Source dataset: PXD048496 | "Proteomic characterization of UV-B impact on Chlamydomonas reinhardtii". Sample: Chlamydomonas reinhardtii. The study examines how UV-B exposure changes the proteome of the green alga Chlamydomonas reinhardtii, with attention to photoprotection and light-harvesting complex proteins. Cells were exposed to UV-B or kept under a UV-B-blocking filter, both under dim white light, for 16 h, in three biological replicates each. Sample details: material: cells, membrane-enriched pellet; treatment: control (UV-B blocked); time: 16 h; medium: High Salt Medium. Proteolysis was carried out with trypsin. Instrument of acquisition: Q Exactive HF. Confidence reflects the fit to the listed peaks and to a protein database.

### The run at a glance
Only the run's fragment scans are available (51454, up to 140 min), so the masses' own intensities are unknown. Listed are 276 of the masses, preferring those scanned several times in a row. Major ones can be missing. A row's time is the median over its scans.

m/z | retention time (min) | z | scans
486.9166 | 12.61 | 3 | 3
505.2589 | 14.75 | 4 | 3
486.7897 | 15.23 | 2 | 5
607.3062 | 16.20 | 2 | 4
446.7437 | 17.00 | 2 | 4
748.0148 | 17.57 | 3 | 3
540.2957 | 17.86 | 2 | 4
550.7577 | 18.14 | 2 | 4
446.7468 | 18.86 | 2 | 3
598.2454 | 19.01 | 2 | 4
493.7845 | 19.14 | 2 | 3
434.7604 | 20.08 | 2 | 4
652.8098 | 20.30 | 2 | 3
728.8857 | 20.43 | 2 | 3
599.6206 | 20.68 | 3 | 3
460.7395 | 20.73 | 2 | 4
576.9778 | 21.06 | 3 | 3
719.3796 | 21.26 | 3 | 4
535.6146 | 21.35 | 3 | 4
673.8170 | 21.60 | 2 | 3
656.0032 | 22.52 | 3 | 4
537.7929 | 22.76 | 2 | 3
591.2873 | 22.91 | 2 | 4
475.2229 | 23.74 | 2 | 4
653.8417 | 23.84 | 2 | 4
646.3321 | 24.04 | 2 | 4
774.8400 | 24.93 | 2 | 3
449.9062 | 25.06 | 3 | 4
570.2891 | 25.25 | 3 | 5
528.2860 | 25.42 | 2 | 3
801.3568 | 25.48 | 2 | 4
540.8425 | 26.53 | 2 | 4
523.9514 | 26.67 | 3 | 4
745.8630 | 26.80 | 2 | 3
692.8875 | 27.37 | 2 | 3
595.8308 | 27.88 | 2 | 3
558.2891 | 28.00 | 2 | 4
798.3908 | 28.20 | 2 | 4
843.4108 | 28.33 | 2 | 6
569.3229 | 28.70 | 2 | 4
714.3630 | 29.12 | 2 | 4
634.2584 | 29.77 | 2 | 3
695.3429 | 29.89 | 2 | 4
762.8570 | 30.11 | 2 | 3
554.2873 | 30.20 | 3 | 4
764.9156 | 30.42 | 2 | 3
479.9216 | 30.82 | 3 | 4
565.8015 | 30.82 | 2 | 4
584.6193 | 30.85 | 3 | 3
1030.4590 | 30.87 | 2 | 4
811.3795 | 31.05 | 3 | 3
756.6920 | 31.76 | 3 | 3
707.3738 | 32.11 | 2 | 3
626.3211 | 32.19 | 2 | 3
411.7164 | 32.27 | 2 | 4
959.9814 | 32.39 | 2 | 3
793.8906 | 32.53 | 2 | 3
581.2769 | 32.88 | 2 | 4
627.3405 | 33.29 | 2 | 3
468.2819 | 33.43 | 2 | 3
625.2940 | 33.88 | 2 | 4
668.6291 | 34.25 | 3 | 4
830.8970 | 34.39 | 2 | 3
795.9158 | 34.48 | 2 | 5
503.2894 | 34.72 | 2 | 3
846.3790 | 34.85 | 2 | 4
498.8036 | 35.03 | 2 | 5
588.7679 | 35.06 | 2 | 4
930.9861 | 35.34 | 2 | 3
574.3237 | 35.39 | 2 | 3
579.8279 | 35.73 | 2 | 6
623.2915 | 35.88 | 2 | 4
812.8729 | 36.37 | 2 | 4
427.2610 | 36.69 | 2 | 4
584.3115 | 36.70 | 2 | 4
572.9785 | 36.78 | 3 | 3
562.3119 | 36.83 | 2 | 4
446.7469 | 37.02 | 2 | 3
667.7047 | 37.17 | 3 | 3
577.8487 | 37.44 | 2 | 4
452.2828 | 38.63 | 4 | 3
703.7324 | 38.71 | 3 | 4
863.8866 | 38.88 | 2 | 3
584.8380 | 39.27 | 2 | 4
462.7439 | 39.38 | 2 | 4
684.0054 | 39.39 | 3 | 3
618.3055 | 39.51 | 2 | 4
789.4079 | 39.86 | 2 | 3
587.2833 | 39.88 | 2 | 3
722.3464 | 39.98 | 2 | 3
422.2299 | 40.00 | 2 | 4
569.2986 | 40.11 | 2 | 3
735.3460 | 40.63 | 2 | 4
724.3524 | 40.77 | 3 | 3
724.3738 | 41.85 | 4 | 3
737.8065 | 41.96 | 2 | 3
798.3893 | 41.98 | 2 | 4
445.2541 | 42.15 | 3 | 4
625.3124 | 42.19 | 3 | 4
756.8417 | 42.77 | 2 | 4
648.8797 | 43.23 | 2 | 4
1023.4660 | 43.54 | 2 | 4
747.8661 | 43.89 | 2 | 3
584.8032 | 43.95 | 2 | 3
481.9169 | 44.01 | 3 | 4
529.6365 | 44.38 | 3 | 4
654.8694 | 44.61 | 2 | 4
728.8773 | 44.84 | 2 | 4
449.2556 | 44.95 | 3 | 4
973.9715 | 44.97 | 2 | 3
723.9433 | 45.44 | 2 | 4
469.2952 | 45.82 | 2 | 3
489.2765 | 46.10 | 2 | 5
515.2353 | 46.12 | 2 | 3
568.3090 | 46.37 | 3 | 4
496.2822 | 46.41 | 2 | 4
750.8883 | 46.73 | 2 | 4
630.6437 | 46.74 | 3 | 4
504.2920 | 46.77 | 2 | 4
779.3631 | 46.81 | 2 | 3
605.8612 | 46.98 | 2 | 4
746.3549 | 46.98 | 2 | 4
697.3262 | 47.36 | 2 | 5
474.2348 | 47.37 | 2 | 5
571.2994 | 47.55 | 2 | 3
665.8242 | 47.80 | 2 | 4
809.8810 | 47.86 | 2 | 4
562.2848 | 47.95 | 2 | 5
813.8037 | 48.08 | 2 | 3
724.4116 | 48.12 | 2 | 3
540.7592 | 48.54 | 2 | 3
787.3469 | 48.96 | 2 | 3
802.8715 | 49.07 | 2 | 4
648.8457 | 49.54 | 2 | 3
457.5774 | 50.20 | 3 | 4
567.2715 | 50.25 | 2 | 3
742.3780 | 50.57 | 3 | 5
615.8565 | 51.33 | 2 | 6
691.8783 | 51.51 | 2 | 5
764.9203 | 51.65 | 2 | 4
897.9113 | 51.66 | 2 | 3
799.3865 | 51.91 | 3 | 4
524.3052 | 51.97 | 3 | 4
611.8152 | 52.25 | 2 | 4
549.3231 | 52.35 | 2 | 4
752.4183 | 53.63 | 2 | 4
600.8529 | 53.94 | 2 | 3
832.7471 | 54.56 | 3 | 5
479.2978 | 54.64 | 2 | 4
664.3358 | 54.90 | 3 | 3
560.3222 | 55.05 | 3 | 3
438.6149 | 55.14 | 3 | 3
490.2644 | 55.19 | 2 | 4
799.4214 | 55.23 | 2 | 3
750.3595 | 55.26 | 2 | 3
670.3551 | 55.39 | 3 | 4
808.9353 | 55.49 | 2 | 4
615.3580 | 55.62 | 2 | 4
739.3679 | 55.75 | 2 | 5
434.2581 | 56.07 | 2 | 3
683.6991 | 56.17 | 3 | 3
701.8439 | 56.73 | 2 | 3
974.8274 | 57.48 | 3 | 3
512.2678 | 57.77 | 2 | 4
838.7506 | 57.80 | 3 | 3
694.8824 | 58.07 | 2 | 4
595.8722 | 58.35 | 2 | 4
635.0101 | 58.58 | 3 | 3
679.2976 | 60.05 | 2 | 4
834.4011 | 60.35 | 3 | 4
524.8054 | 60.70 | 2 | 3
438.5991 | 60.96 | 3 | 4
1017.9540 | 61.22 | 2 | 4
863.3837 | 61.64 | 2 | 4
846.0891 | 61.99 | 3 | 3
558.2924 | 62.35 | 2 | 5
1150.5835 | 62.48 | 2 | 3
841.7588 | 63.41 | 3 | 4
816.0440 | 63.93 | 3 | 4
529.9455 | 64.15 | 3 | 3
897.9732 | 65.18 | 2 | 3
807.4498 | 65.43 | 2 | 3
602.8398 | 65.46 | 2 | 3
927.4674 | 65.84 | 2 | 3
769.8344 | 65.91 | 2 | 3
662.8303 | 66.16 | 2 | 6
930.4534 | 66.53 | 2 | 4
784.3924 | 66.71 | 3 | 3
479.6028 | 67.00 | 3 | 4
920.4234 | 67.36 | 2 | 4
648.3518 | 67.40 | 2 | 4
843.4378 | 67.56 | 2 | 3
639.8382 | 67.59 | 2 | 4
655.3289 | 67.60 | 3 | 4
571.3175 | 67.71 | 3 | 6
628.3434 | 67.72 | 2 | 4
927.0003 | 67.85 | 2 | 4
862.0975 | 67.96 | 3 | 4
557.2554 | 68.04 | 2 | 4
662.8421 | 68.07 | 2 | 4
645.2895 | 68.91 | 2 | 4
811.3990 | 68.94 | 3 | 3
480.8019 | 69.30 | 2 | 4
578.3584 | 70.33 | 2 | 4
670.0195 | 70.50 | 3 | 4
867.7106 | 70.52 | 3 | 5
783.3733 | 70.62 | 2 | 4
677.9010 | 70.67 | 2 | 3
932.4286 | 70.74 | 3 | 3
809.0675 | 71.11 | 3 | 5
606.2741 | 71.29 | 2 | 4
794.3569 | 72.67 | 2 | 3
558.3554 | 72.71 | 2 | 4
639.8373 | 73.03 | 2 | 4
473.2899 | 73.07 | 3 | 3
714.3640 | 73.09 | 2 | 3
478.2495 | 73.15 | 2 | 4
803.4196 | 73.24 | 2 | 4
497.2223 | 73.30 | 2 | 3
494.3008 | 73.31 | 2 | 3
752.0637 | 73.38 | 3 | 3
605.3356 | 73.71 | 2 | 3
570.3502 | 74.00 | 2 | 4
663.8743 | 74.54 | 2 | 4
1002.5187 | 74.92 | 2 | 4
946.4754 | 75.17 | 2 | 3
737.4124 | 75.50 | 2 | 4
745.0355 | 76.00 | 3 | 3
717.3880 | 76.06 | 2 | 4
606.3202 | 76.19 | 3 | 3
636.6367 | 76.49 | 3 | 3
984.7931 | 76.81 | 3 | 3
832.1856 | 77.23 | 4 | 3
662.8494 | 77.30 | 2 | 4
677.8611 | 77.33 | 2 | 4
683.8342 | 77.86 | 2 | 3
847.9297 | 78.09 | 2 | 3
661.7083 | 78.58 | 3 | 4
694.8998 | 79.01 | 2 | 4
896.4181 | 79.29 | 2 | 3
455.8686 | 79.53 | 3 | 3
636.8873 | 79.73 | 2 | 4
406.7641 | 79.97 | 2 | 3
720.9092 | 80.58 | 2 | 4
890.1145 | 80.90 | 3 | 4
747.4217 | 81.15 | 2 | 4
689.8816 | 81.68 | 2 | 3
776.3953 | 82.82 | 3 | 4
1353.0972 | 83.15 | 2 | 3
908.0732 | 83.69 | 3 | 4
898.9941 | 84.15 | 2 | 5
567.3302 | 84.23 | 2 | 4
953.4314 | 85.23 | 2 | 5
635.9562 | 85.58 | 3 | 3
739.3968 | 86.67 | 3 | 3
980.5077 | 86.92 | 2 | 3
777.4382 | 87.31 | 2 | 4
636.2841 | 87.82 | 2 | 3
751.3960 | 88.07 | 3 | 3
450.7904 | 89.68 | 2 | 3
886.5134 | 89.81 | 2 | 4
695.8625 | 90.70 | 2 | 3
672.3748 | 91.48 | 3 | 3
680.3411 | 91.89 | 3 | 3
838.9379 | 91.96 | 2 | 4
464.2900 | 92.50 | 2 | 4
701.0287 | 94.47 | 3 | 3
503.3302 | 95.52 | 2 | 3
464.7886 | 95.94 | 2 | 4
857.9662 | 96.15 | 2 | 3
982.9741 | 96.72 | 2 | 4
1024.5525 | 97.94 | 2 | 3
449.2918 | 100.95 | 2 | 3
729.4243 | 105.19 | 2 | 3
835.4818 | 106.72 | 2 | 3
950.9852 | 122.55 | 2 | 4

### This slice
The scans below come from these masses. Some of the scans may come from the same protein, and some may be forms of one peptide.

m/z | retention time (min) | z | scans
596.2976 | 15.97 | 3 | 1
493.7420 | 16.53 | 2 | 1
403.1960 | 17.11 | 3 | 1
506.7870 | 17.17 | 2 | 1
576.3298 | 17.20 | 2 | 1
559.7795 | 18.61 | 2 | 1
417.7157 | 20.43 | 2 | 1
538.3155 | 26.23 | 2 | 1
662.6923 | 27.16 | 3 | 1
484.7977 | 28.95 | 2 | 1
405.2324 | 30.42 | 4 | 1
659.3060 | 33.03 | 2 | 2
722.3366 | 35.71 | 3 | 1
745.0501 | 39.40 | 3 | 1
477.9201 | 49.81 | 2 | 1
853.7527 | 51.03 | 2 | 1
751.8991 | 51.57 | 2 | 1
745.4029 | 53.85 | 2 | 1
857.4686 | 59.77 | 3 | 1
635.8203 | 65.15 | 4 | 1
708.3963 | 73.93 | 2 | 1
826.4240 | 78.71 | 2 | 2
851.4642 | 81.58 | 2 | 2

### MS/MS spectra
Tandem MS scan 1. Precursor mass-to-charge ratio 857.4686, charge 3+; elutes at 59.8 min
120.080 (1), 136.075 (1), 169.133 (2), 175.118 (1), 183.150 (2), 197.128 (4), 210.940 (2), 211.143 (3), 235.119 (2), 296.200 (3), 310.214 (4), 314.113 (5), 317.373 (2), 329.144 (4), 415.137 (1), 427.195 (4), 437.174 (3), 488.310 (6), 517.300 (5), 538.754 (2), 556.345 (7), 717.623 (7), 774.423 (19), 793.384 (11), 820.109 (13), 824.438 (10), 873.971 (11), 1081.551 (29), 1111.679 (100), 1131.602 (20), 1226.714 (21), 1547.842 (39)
Matched peaks: 175.118 [y1+], 488.310 [y4+], 1111.679 [y10+], 556.345 [y10++], 1226.714 [y11+], 1547.842 [y14+], 774.423 [y14++], 873.971 [y16++], 1081.551 [y20++], 211.143 [b2+], 310.214 [b3+], 824.438 [b8+], 183.150 [a2+], 169.133 [internal PV-CO], 197.128 [internal PV], 235.119 [internal PH], 329.144 [internal NVD], 437.174 [internal PHSD]
ID: IPVVSNVDAQPHSDPAVIKDILSR
Posterior probability: 90%
Source protein: Malonyl-CoA:ACP transacylase (MAT) domain-containing protein (CHLRE_14g621650v5, A0A2K3CY26)

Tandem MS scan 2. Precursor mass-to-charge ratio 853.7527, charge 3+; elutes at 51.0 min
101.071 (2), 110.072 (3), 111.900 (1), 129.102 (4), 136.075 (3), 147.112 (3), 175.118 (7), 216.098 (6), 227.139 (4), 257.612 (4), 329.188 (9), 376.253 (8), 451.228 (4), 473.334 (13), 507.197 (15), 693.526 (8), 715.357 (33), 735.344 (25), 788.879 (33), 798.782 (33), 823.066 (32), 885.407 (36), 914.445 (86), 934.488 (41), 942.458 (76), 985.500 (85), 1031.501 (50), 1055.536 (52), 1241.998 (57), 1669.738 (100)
Matched peaks: 147.112 [y1+], 715.357 [y6+], 914.445 [y8+], 985.500 [y9+], 227.139 [b2+], 942.458 [b8+], 1055.536 [b9+], 129.102 [y1-H2O+], 216.098 [internal SQ], 101.071 [imm Q], 110.072 [imm H]
ID: (+42.01)-ALSQKEQDIQM(+15.99)MLAAQC(+57.02)HLGTK
Posterior probability: 50%
Alternative assignments: (+42.01)-ALSQKEQDIQMM(+15.99)LAAQC(+57.02)HLGTK (prob. 40%)
The peaks do not settle the modification site.
Source protein: Small ribosomal subunit protein uS2 (CHLREDRAFT_126059, A8IB25)

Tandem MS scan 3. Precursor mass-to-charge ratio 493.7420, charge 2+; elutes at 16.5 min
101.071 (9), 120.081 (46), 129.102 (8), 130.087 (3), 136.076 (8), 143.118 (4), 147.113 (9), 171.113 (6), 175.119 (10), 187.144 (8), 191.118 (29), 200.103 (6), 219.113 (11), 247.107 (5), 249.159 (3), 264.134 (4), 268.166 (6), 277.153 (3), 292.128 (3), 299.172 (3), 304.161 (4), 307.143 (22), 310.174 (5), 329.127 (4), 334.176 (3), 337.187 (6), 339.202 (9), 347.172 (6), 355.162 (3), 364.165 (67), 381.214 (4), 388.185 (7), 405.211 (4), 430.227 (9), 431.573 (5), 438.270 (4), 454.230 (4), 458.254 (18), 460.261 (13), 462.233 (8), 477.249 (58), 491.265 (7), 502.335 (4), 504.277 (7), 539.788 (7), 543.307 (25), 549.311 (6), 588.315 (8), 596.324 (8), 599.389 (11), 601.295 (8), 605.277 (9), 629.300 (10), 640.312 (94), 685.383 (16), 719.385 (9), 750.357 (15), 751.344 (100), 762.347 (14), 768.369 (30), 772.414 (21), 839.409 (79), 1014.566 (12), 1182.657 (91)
Matched peaks: 147.113 [y1+], 307.143 [y2+], 364.165 [y3+], 477.249 [y4+], 640.312 [y5+], 768.369 [y6+], 839.409 [y7+], 219.113 [b2+], 347.172 [b3+], 129.102 [y1-H2O+], 130.087 [y1-NH3+], 751.344 [y6-NH3+], 191.118 [a2+], 143.118 [internal LG-CO], 171.113 [internal LG], 200.103 [internal AQ], 249.159 [internal YL-CO], 264.134 [internal QY-CO], 277.153 [internal YL], 292.128 [internal QY], 334.176 [internal YLG], 405.211 [internal QYL], 462.233 [internal QYLG], 101.071 [imm Q], 120.081 [imm F], 136.076 [imm Y]
ID: FAQYLGC(+57.02)K
Posterior probability: 99%
Source protein: Small ribosomal subunit protein uS2 (CHLREDRAFT_126059, A8IB25)

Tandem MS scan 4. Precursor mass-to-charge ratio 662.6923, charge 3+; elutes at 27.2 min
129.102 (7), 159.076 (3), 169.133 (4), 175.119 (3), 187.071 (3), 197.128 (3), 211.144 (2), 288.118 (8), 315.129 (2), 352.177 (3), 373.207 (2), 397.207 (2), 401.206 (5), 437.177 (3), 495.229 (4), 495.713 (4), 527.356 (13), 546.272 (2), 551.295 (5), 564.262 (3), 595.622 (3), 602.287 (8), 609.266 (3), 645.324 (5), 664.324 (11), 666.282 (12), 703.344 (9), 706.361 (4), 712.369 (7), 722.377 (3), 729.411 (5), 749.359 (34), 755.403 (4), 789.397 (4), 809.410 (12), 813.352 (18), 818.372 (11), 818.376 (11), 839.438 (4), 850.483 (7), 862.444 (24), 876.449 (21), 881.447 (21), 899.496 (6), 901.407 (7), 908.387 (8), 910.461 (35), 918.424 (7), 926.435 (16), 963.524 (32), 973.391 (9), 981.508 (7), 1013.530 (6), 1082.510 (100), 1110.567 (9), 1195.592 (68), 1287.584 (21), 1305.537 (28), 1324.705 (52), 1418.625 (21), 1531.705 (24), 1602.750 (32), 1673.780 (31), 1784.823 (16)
Relative to scan 1, this peptide measures about 584.33 Da lighter. Recurring here: scan 1's b2+. Shifted by that mass, divided by the ion's charge: scan 1's y10+ to 527.356 (y5+ here), y14+ to 963.524 (y9+ here), y20++ to 789.397 (y15++ here).
Matched peaks: 527.356 [y5+], 729.411 [y7+], 963.524 [y9+], 789.397 [y15++], 211.144 [b2+], 129.102 [y1-H2O+]
ID: IPVVSNVDAQPHSDPAVIK
Posterior probability: 90%
Source protein: Malonyl-CoA:ACP transacylase (MAT) domain-containing protein (CHLRE_14g621650v5, A0A2K3CY26)
Likely interfering peptide: KLGDTSSLREAF (2+), giving 722.377 [y6+], 809.410 [y7+], 910.461 [y8+], 1082.510 [y10+], 1195.592 [y11+]

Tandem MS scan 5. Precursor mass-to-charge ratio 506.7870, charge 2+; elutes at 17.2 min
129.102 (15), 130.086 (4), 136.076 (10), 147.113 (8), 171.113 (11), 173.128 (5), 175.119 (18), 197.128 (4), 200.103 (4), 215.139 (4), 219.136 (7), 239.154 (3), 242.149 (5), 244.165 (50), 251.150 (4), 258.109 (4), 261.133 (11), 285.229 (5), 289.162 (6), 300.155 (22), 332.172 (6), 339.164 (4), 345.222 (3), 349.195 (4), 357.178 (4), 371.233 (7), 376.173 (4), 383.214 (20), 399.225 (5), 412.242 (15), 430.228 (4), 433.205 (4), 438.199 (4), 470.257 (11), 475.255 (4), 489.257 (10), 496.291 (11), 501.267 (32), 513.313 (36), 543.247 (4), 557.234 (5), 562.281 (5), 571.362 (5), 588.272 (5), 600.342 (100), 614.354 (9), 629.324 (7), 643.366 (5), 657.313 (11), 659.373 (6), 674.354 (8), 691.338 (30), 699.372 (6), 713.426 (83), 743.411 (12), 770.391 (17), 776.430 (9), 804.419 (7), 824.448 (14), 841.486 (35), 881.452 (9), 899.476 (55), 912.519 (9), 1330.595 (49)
Matched peaks: 147.113 [y1+], 244.165 [y2+], 430.228 [y4+], 501.267 [y5+], 899.476 [y9+], 171.113 [b2+], 300.155 [b3+], 129.102 [y1-H2O+], 130.086 [y1-NH3+], 824.448 [y8-H2O+], 242.149 [internal VAA], 258.109 [internal AAD], 357.178 [internal VAAD], 399.225 [internal GELV]
ID: LGELVAADPK
Posterior probability: 99%
Source protein: protein disulfide-isomerase (CHLRE_01g033550v5, A8HQT1)

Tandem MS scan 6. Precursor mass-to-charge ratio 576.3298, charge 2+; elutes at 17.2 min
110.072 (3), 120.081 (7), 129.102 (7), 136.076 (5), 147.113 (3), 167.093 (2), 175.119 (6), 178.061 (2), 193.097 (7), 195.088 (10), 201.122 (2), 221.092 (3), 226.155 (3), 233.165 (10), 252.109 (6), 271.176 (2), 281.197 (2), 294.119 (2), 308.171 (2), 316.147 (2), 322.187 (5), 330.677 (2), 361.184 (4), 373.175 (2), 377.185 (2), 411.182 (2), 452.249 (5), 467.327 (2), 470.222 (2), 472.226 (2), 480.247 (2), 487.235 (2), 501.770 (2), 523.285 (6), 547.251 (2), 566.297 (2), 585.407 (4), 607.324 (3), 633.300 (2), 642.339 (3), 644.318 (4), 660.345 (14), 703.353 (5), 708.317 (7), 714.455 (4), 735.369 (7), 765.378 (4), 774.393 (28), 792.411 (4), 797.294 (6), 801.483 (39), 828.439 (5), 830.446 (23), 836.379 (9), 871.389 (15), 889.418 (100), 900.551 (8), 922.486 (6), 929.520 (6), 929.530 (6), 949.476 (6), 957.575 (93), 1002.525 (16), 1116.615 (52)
Matched peaks: 175.119 [y1+], 585.407 [y5+], 714.455 [y6+], 801.483 [y7+], 900.551 [y8+], 957.575 [y9+], 195.088 [b2+], 252.109 [b3+], 271.176 [y2-NH3+], 167.093 [a2+], 110.072 [imm H]
ID: GHGVSEVVVLR
Posterior probability: 99%
Source protein: Uncharacterized protein (CHLRE_13g576400v5, A8HT91)

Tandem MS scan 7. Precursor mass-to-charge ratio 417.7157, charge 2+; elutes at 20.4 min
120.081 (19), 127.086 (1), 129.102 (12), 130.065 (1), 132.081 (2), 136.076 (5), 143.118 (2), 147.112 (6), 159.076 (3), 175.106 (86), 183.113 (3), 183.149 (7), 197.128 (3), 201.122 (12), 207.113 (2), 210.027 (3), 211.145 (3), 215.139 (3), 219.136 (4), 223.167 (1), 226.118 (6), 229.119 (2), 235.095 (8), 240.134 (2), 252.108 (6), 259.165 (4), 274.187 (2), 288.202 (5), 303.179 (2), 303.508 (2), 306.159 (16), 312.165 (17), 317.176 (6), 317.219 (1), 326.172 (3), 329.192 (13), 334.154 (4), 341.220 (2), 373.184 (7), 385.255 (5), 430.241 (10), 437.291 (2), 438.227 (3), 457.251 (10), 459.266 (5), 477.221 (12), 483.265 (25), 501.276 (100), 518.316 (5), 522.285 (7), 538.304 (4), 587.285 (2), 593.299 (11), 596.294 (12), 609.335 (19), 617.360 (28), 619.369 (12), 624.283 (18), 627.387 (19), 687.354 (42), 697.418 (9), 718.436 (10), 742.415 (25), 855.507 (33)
Matched peaks: 329.192 [y3+], 430.241 [y4+], 501.276 [y5+], 687.354 [y6+], 334.154 [b2+], 312.165 [y3-NH3+], 483.265 [y5-H2O+], 306.159 [a2+], 120.081 [imm F]
ID: FWATPGR
Posterior probability: 99%
Source protein: Uncharacterized protein (CHLRE_13g576400v5, A8HT91)

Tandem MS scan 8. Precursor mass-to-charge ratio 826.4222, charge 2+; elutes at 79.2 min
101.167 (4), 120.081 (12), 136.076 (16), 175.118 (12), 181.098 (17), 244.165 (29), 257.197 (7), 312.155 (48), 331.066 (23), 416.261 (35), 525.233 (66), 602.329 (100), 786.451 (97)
Matched peaks: 175.118 [y1+], 416.261 [y3+], 602.329 [y5+], 786.451 [y7+], 525.233 [b5+], 312.155 [a3+]
ID: (-17.03)-QDIQGLNNAIADLQR
Posterior probability: 90%
Source protein: Uncharacterized protein (CHLRE_16g692050v5, A8JBG7)

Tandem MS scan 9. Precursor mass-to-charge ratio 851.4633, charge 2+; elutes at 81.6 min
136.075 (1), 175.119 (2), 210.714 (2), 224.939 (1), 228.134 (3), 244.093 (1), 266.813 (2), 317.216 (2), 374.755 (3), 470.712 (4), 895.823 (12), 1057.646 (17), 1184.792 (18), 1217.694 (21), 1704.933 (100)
Matched peaks: 317.216 [y3+], 1057.646 [y11+], 1217.694 [y12+], 228.134 [b2+]
ID: LNEGAC(+57.02)SATLLALAGLK
Posterior probability: 90%
Source protein: Porphobilinogen deaminase, chloroplastic (CHLRE_16g663900v5, A8JFB1)

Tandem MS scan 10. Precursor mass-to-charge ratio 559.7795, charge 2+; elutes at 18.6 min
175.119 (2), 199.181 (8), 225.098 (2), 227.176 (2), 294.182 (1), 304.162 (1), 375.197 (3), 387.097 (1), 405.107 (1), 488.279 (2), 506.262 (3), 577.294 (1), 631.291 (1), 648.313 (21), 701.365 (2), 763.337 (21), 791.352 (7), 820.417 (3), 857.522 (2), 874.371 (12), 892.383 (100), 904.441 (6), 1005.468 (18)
Matched peaks: 175.119 [y1+], 304.162 [y2+], 375.197 [y3+], 488.279 [y4+], 648.313 [y5+], 763.337 [y6+], 892.383 [y7+], 1005.468 [y8+], 227.176 [b2+], 631.291 [y5-NH3+], 874.371 [y7-H2O+], 199.181 [a2+], 387.097 [internal EDC(+57.02)-H2O], 405.107 [internal EDC(+57.02)]
ID: LIEDC(+57.02)LAER
Posterior probability: 99%
Source protein: Clp ATPase C-terminal domain-containing protein (CHLRE_02g143307v5, A0A2K3E4J3)

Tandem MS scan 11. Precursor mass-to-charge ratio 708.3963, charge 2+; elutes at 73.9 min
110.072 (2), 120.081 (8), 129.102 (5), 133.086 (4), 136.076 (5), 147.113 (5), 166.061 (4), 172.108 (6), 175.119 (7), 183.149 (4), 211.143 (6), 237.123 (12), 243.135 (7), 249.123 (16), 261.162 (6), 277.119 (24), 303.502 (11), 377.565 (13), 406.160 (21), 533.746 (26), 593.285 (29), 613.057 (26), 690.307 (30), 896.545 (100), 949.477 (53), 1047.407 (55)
Matched peaks: no assignments
ID: not identified

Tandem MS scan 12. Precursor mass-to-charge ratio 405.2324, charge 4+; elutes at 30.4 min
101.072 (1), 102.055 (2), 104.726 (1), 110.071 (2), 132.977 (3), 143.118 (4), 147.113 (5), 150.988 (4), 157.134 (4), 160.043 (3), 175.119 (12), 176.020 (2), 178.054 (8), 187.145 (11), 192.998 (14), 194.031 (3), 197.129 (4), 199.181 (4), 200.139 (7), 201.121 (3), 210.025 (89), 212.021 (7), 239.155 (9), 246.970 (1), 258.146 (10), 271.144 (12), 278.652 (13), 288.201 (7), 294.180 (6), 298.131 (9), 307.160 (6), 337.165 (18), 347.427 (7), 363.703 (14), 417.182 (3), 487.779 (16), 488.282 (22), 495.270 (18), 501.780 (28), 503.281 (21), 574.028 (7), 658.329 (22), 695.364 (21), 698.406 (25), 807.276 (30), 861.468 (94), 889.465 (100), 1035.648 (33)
Matched peaks: 147.113 [y1+], 503.281 [y4+], 278.652 [b4++], 307.160 [b5++], 363.703 [b6++], 889.465 [b7+], 501.780 [b8++], 258.146 [y2-H2O+], 861.468 [a7+], 101.072 [imm Q], 102.055 [imm E]
ID: RRQDGIYIINLEK
Posterior probability: 99%
Source protein: Small ribosomal subunit protein uS2 (CHLREDRAFT_126059, A8IB25)

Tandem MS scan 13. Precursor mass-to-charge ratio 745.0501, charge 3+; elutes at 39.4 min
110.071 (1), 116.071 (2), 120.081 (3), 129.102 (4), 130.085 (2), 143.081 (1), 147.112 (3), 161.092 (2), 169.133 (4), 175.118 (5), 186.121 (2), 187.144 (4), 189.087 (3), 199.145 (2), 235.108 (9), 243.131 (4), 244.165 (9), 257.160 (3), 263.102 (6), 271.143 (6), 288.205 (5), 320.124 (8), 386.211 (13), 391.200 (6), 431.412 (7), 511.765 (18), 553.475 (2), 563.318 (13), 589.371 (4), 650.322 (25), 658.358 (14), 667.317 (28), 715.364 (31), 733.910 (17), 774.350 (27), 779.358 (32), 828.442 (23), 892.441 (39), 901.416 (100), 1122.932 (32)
Matched peaks: 147.112 [y1+], 244.165 [y2+], 391.200 [y3+], 650.322 [y6+], 779.358 [y7+], 892.441 [y8+], 189.087 [b2+], 129.102 [y1-H2O+], 130.085 [y1-NH3+], 715.364 [y7-CH4SO+], 828.442 [y8-CH4SO+], 161.092 [a2+]
ID: STPVSDGKQGVATLLETTGM(+15.99)PK
Posterior probability: 90%
Source protein: Uncharacterized protein (CHLRE_10g420700v5, A8ICT4)

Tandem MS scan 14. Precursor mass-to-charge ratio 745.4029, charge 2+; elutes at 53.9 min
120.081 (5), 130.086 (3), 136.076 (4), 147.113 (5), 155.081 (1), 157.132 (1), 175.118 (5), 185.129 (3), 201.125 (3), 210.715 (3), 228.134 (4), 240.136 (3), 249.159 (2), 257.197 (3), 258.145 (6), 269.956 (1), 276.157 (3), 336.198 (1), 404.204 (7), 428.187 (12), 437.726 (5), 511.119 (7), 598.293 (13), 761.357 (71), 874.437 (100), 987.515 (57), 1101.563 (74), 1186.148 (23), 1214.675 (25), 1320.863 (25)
Against scan 12, this peptide measures about 128.11 Da lighter. Recurring here: that scan's y1+. Shifted by that mass, divided by the ion's charge: that scan's b7+ to 761.357 (b6+ here), b8++ to 437.726 (b7++ here).
Matched peaks: 147.113 [y1+], 276.157 [y2+], 428.187 [b3+], 598.293 [b5+], 761.357 [b6+], 874.437 [b7+], 437.726 [b7++], 987.515 [b8+], 1101.563 [b9+], 1214.675 [b10+], 130.086 [y1-NH3+], 258.145 [y2-H2O+], 228.134 [internal IN], 136.076 [imm Y]
ID: (+27.99)-RQDGIYIINLEK
Posterior probability: 85%
Source protein: Small ribosomal subunit protein uS2 (CHLREDRAFT_126059, A8IB25)

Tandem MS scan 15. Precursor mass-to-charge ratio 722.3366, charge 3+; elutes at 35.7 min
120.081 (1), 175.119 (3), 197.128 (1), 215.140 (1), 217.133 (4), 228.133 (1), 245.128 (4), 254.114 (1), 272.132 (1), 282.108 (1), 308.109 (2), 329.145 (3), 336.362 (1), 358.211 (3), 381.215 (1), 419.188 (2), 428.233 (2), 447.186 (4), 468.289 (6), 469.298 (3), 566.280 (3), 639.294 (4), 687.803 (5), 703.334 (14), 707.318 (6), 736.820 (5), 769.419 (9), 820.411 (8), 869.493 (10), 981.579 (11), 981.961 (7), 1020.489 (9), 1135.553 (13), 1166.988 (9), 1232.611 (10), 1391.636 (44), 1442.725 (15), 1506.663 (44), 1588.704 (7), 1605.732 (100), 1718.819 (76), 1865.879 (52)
Matched peaks: 175.119 [y1+], 639.294 [y12++], 1391.636 [y13+], 1506.663 [y14+], 1605.732 [y15+], 1718.819 [y16+], 1865.879 [y17+], 981.961 [y18++], 447.186 [b4+], 272.132 [y2-H2O+], 428.233 [y3-H2O+], 687.803 [y13-NH3++], 1588.704 [y15-NH3+], 282.108 [b3-H2O+], 217.133 [internal PF-CO], 245.128 [internal PF], 329.145 [internal VDN], 358.211 [internal PFI], 120.081 [imm F]
ID: DSPFIVDNNQGGGFVGDRDR
Posterior probability: 90%
Source protein: Phosphofructokinase domain-containing protein (CHLRE_06g262900v5, A8HX70)

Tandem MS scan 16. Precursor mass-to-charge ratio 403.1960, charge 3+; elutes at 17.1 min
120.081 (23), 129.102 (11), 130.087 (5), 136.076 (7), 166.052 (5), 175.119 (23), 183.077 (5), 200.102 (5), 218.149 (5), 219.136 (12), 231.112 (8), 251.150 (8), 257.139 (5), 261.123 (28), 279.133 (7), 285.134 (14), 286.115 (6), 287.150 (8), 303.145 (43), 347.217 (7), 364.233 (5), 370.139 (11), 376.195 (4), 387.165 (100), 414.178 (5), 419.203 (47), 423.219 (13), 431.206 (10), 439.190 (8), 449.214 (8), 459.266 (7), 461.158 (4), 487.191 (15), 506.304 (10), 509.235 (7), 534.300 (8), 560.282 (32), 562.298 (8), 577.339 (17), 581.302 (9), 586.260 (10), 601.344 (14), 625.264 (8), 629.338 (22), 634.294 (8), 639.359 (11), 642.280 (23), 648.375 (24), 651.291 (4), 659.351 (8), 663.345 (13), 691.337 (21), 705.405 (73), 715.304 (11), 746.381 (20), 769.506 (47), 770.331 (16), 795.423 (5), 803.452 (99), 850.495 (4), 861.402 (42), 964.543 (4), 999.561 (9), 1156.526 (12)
Matched peaks: 423.219 [y3+], 560.282 [y4+], 659.351 [y5+], 746.381 [y6+], 861.402 [y7+], 431.206 [y7++], 200.102 [b2+], 129.102 [y1-H2O+], 130.087 [y1-NH3+], 183.077 [b2-NH3+], 120.081 [imm F]
ID: AQFDSVHFEK
Posterior probability: 99%
Source protein: Chalcone-flavonone isomerase family protein (CHLRE_01g007600v5, A0A2K3E5A4)

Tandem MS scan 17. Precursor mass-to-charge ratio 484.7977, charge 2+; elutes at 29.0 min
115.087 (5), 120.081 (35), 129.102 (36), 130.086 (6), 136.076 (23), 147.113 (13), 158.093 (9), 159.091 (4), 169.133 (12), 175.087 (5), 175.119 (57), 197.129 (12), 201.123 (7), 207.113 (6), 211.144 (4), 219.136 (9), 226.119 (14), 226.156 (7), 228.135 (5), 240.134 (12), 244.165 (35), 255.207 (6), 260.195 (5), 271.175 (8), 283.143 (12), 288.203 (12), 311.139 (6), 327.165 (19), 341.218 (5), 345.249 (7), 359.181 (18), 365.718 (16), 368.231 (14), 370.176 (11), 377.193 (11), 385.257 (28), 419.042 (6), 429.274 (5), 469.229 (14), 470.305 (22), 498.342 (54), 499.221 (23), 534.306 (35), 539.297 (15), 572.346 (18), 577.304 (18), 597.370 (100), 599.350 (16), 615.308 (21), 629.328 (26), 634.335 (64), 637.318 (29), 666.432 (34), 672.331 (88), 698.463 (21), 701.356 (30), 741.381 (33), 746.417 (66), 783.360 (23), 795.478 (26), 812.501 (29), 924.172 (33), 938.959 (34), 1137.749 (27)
Matched peaks: 175.119 [y1+], 288.203 [y2+], 385.257 [y3+], 498.342 [y4+], 698.463 [y6+], 812.501 [y7+], 158.093 [y1-NH3+], 271.175 [y2-NH3+], 368.231 [y3-NH3+], 341.218 [y6-NH3++], 795.478 [y7-NH3+], 129.102 [a2+]
ID: GVNTVLPIR
Posterior probability: 95%
Source protein: DEAD-box ATP-dependent RNA helicase 21 (CHLRE_13g592150v5, A0A2K3D159)

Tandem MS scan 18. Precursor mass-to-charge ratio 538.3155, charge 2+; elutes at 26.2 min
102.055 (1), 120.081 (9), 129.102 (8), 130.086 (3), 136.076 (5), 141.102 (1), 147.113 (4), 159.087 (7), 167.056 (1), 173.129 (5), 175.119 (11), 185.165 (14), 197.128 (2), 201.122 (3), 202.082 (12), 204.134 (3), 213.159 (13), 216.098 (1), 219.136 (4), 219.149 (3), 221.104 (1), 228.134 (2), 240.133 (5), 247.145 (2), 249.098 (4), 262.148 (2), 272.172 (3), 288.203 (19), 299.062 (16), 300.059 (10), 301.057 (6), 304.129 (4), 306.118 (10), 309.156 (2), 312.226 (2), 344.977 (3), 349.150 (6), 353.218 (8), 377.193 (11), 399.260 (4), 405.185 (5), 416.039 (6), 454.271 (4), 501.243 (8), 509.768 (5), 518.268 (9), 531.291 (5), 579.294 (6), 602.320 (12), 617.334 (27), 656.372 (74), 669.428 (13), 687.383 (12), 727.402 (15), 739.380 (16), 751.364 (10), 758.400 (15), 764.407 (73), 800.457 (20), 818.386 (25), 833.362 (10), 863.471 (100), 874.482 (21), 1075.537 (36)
Matched peaks: 175.119 [y1+], 518.268 [y4+], 617.334 [y5+], 764.407 [y6+], 863.471 [y7+], 213.159 [b2+], 312.226 [b3+], 501.243 [y4-NH3+], 185.165 [a2+], 120.081 [imm F]
ID: VIVFVNTQR
Posterior probability: 85%
Source protein: DEAD-box ATP-dependent RNA helicase 21 (CHLRE_13g592150v5, A0A2K3D159)

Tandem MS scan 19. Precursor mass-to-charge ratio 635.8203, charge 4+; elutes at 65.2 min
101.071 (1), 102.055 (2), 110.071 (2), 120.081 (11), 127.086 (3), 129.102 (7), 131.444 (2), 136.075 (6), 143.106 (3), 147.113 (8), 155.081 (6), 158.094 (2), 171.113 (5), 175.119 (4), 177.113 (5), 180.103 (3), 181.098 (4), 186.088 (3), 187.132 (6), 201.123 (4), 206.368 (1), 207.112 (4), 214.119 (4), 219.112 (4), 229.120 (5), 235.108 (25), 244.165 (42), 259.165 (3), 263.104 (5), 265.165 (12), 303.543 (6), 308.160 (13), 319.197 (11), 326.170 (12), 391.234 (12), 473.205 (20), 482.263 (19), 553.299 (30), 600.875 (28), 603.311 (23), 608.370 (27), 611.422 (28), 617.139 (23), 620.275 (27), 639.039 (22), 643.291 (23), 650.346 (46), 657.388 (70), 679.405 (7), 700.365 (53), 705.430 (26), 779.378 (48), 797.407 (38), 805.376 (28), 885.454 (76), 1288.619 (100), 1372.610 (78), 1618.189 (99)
Matched peaks: no assignments
ID: no confident match

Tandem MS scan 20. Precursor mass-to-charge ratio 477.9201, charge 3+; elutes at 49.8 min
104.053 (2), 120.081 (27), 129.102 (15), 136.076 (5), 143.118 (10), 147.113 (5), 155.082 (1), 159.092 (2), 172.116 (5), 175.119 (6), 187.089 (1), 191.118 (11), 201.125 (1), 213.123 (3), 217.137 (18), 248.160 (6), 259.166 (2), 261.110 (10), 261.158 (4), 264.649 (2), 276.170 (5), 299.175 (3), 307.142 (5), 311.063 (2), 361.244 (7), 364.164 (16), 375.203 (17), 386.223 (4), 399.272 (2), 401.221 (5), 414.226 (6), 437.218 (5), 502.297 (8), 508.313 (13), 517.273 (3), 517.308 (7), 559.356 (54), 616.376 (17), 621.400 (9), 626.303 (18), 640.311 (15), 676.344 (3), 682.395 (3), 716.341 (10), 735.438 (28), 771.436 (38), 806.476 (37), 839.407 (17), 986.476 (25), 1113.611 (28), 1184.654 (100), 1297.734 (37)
Compared with scan 3, the neutral mass is about 445.27 Da heavier. Recurring here: that scan's y1+, y2+, y3+, y5+ and y7+.
Matched peaks: 147.113 [y1+], 307.142 [y2+], 364.164 [y3+], 640.311 [y5+], 839.407 [y7+], 986.476 [y8+], 129.102 [y1-H2O+], 143.118 [a2+], 120.081 [imm F], 136.076 [imm Y]
ID: AVFKFAQYLGC(+57.02)K
Posterior probability: 99%
Source protein: Small ribosomal subunit protein uS2 (CHLREDRAFT_126059, A8IB25)
Likely interfering peptide: FANLFLTK (2+), giving 248.160 [y2+], 361.244 [y3+], 508.313 [y4+], 621.400 [y5+], 735.438 [y6+], 806.476 [y7+]

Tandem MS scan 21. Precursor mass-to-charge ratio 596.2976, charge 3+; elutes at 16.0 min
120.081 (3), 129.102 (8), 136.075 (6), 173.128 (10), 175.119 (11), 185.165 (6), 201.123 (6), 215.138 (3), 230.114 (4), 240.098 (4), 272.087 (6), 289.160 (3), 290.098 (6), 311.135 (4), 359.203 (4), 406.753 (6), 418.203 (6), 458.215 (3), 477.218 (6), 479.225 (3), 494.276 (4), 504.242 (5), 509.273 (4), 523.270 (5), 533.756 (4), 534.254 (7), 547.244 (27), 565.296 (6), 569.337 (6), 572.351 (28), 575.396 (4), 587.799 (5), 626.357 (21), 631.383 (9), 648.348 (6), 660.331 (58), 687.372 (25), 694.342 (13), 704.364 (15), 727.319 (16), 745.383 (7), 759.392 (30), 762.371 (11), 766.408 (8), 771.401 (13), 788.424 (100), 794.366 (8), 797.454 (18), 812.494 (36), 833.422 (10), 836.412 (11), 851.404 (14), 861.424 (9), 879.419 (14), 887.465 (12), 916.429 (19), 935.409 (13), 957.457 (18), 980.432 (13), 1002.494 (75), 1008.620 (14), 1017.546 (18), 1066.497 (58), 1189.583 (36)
Matched peaks: 175.119 [y1+], 289.160 [y2+], 418.203 [y3+], 547.244 [y4+], 660.331 [y5+], 759.392 [y6+], 887.465 [y8+], 771.401 [b7+], 957.457 [b9+], 479.225 [b9++]
ID: STLKPDEEGAVLEENR
Posterior probability: 98%
Source protein: DEAD-box ATP-dependent RNA helicase 21 (CHLRE_13g592150v5, A0A2K3D159)

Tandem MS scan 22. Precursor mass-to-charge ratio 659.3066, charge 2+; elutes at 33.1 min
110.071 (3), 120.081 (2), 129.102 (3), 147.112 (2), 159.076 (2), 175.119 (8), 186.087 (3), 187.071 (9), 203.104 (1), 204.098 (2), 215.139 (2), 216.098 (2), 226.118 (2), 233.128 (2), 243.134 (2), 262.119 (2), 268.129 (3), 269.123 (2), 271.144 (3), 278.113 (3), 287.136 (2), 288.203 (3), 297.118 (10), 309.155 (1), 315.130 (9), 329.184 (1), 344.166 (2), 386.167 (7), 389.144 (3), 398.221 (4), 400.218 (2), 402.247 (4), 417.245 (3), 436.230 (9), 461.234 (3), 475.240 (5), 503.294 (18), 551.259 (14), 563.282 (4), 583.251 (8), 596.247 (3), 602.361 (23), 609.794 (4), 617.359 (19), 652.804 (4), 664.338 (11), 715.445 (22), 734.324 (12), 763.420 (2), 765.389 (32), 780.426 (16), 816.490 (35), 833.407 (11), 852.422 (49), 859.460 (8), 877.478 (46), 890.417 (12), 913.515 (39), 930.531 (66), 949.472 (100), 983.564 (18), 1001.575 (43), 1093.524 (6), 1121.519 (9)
Matched peaks: 175.119 [y1+], 436.230 [y3+], 551.259 [y4+], 664.338 [y5+], 765.389 [y6+], 852.422 [y7+], 949.472 [y8+], 475.240 [y8++], 120.081 [imm F]
ID: (-17.03)-QAGEPSTLDNFR
Posterior probability: 99%
Source protein: Chalcone-flavonone isomerase family protein (CHLRE_01g007600v5, A0A2K3E5A4)

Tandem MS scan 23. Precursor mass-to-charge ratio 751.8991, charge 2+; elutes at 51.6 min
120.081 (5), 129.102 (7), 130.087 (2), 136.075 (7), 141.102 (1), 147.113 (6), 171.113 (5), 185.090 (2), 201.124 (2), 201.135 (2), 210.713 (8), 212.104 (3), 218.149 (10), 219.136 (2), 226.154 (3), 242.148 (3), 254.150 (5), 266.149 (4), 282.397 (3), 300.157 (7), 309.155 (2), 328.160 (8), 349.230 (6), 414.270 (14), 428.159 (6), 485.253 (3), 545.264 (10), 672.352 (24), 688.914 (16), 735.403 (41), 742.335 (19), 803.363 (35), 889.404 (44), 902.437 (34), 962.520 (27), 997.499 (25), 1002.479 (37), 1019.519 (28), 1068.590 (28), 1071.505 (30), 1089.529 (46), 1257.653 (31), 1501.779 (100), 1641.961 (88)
Matched peaks: 147.113 [y1+], 218.149 [y2+], 414.270 [y4+], 742.335 [b6+], 889.404 [b7+], 1002.479 [b8+], 1089.529 [b9+], 545.264 [b9++], 129.102 [y1-H2O+], 130.087 [y1-NH3+], 201.124 [y2-NH3+], 1071.505 [b9-H2O+], 120.081 [imm F]
ID: (+27.99)-EDVRDVFISPVAK
Posterior probability: 35%
Source protein: Porphobilinogen deaminase, chloroplastic (CHLRE_16g663900v5, A8JFB1), if the peptide is right

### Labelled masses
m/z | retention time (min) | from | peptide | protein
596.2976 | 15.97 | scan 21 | STLKPDEEGAVLEENR | DEAD-box ATP-dependent RNA helicase 21 (A0A2K3D159)
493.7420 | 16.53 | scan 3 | FAQYLGC(+57.02)K | CHLREDRAFT_126059
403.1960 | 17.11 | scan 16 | AQFDSVHFEK | Chalcone-flavonone isomerase family protein (A0A2K3E5A4)
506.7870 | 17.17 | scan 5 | LGELVAADPK | protein disulfide-isomerase (A8HQT1)
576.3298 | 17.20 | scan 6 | GHGVSEVVVLR | Uncharacterized protein (A8HT91)
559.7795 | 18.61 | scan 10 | LIEDC(+57.02)LAER | Clp ATPase C-terminal domain-containing protein (A0A2K3E4J3)
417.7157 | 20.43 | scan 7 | FWATPGR | Uncharacterized protein (A8HT91)
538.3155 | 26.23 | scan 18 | VIVFVNTQR | DEAD-box ATP-dependent RNA helicase 21 (A0A2K3D159)
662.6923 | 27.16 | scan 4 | IPVVSNVDAQPHSDPAVIK | Malonyl-CoA:ACP transacylase (MAT) domain-containing protein (A0A2K3CY26)
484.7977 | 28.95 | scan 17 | GVNTVLPIR | DEAD-box ATP-dependent RNA helicase 21 (A0A2K3D159)
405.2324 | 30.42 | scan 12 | RRQDGIYIINLEK | CHLREDRAFT_126059
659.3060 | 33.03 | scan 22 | (-17.03)-QAGEPSTLDNFR | Chalcone-flavonone isomerase family protein (A0A2K3E5A4)
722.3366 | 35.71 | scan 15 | DSPFIVDNNQGGGFVGDRDR | Phosphofructokinase domain-containing protein (A8HX70)
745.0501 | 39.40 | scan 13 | STPVSDGKQGVATLLETTGM(+15.99)PK | Uncharacterized protein (A8ICT4)
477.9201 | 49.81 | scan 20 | AVFKFAQYLGC(+57.02)K | CHLREDRAFT_126059
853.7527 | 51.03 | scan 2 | (+42.01)-ALSQKEQDIQM(+15.99)MLAAQC(+57.02)HLGTK (site uncertain) | CHLREDRAFT_126059
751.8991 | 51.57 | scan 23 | (+27.99)-EDVRDVFISPVAK (only a guess) | Porphobilinogen deaminase, chloroplastic (A8JFB1), if the peptide is right
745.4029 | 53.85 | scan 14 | (+27.99)-RQDGIYIINLEK | CHLREDRAFT_126059
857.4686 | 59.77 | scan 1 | IPVVSNVDAQPHSDPAVIKDILSR | Malonyl-CoA:ACP transacylase (MAT) domain-containing protein (A0A2K3CY26)
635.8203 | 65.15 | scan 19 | unknown | -
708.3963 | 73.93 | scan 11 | unknown | -
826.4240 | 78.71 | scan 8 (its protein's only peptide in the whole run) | (-17.03)-QDIQGLNNAIADLQR | Uncharacterized protein (A8JBG7) (rests on one peptide)
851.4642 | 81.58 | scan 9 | LNEGAC(+57.02)SATLLALAGLK | Porphobilinogen deaminase, chloroplastic (A8JFB1)

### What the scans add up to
- Scans 1 and 4: 2 peptides of Malonyl-CoA:ACP transacylase (MAT) domain-containing protein (CHLRE_14g621650v5, A0A2K3CY26). These scans cover residues 276-299 of its 349 residues.
- Scans 2, 3, 12, 14 and 20: 5 peptides of Small ribosomal subunit protein uS2 (CHLREDRAFT_126059, A8IB25). These scans cover residues 2-23, 36-48 and 81-92 of its 279 residues.
- Scans 6 and 7: 2 peptides of Uncharacterized protein (CHLRE_13g576400v5, A8HT91). These scans cover residues 123-133 and 185-191 of its 410 residues.
- Scans 16 and 22: 2 peptides of Chalcone-flavonone isomerase family protein (CHLRE_01g007600v5, A0A2K3E5A4). These scans cover residues 176-197 of its 260 residues.
- Scans 17, 18 and 21: 3 peptides of DEAD-box ATP-dependent RNA helicase 21 (CHLRE_13g592150v5, A0A2K3D159). These scans cover residues 480-488, 669-684 and 754-762 of its 907 residues.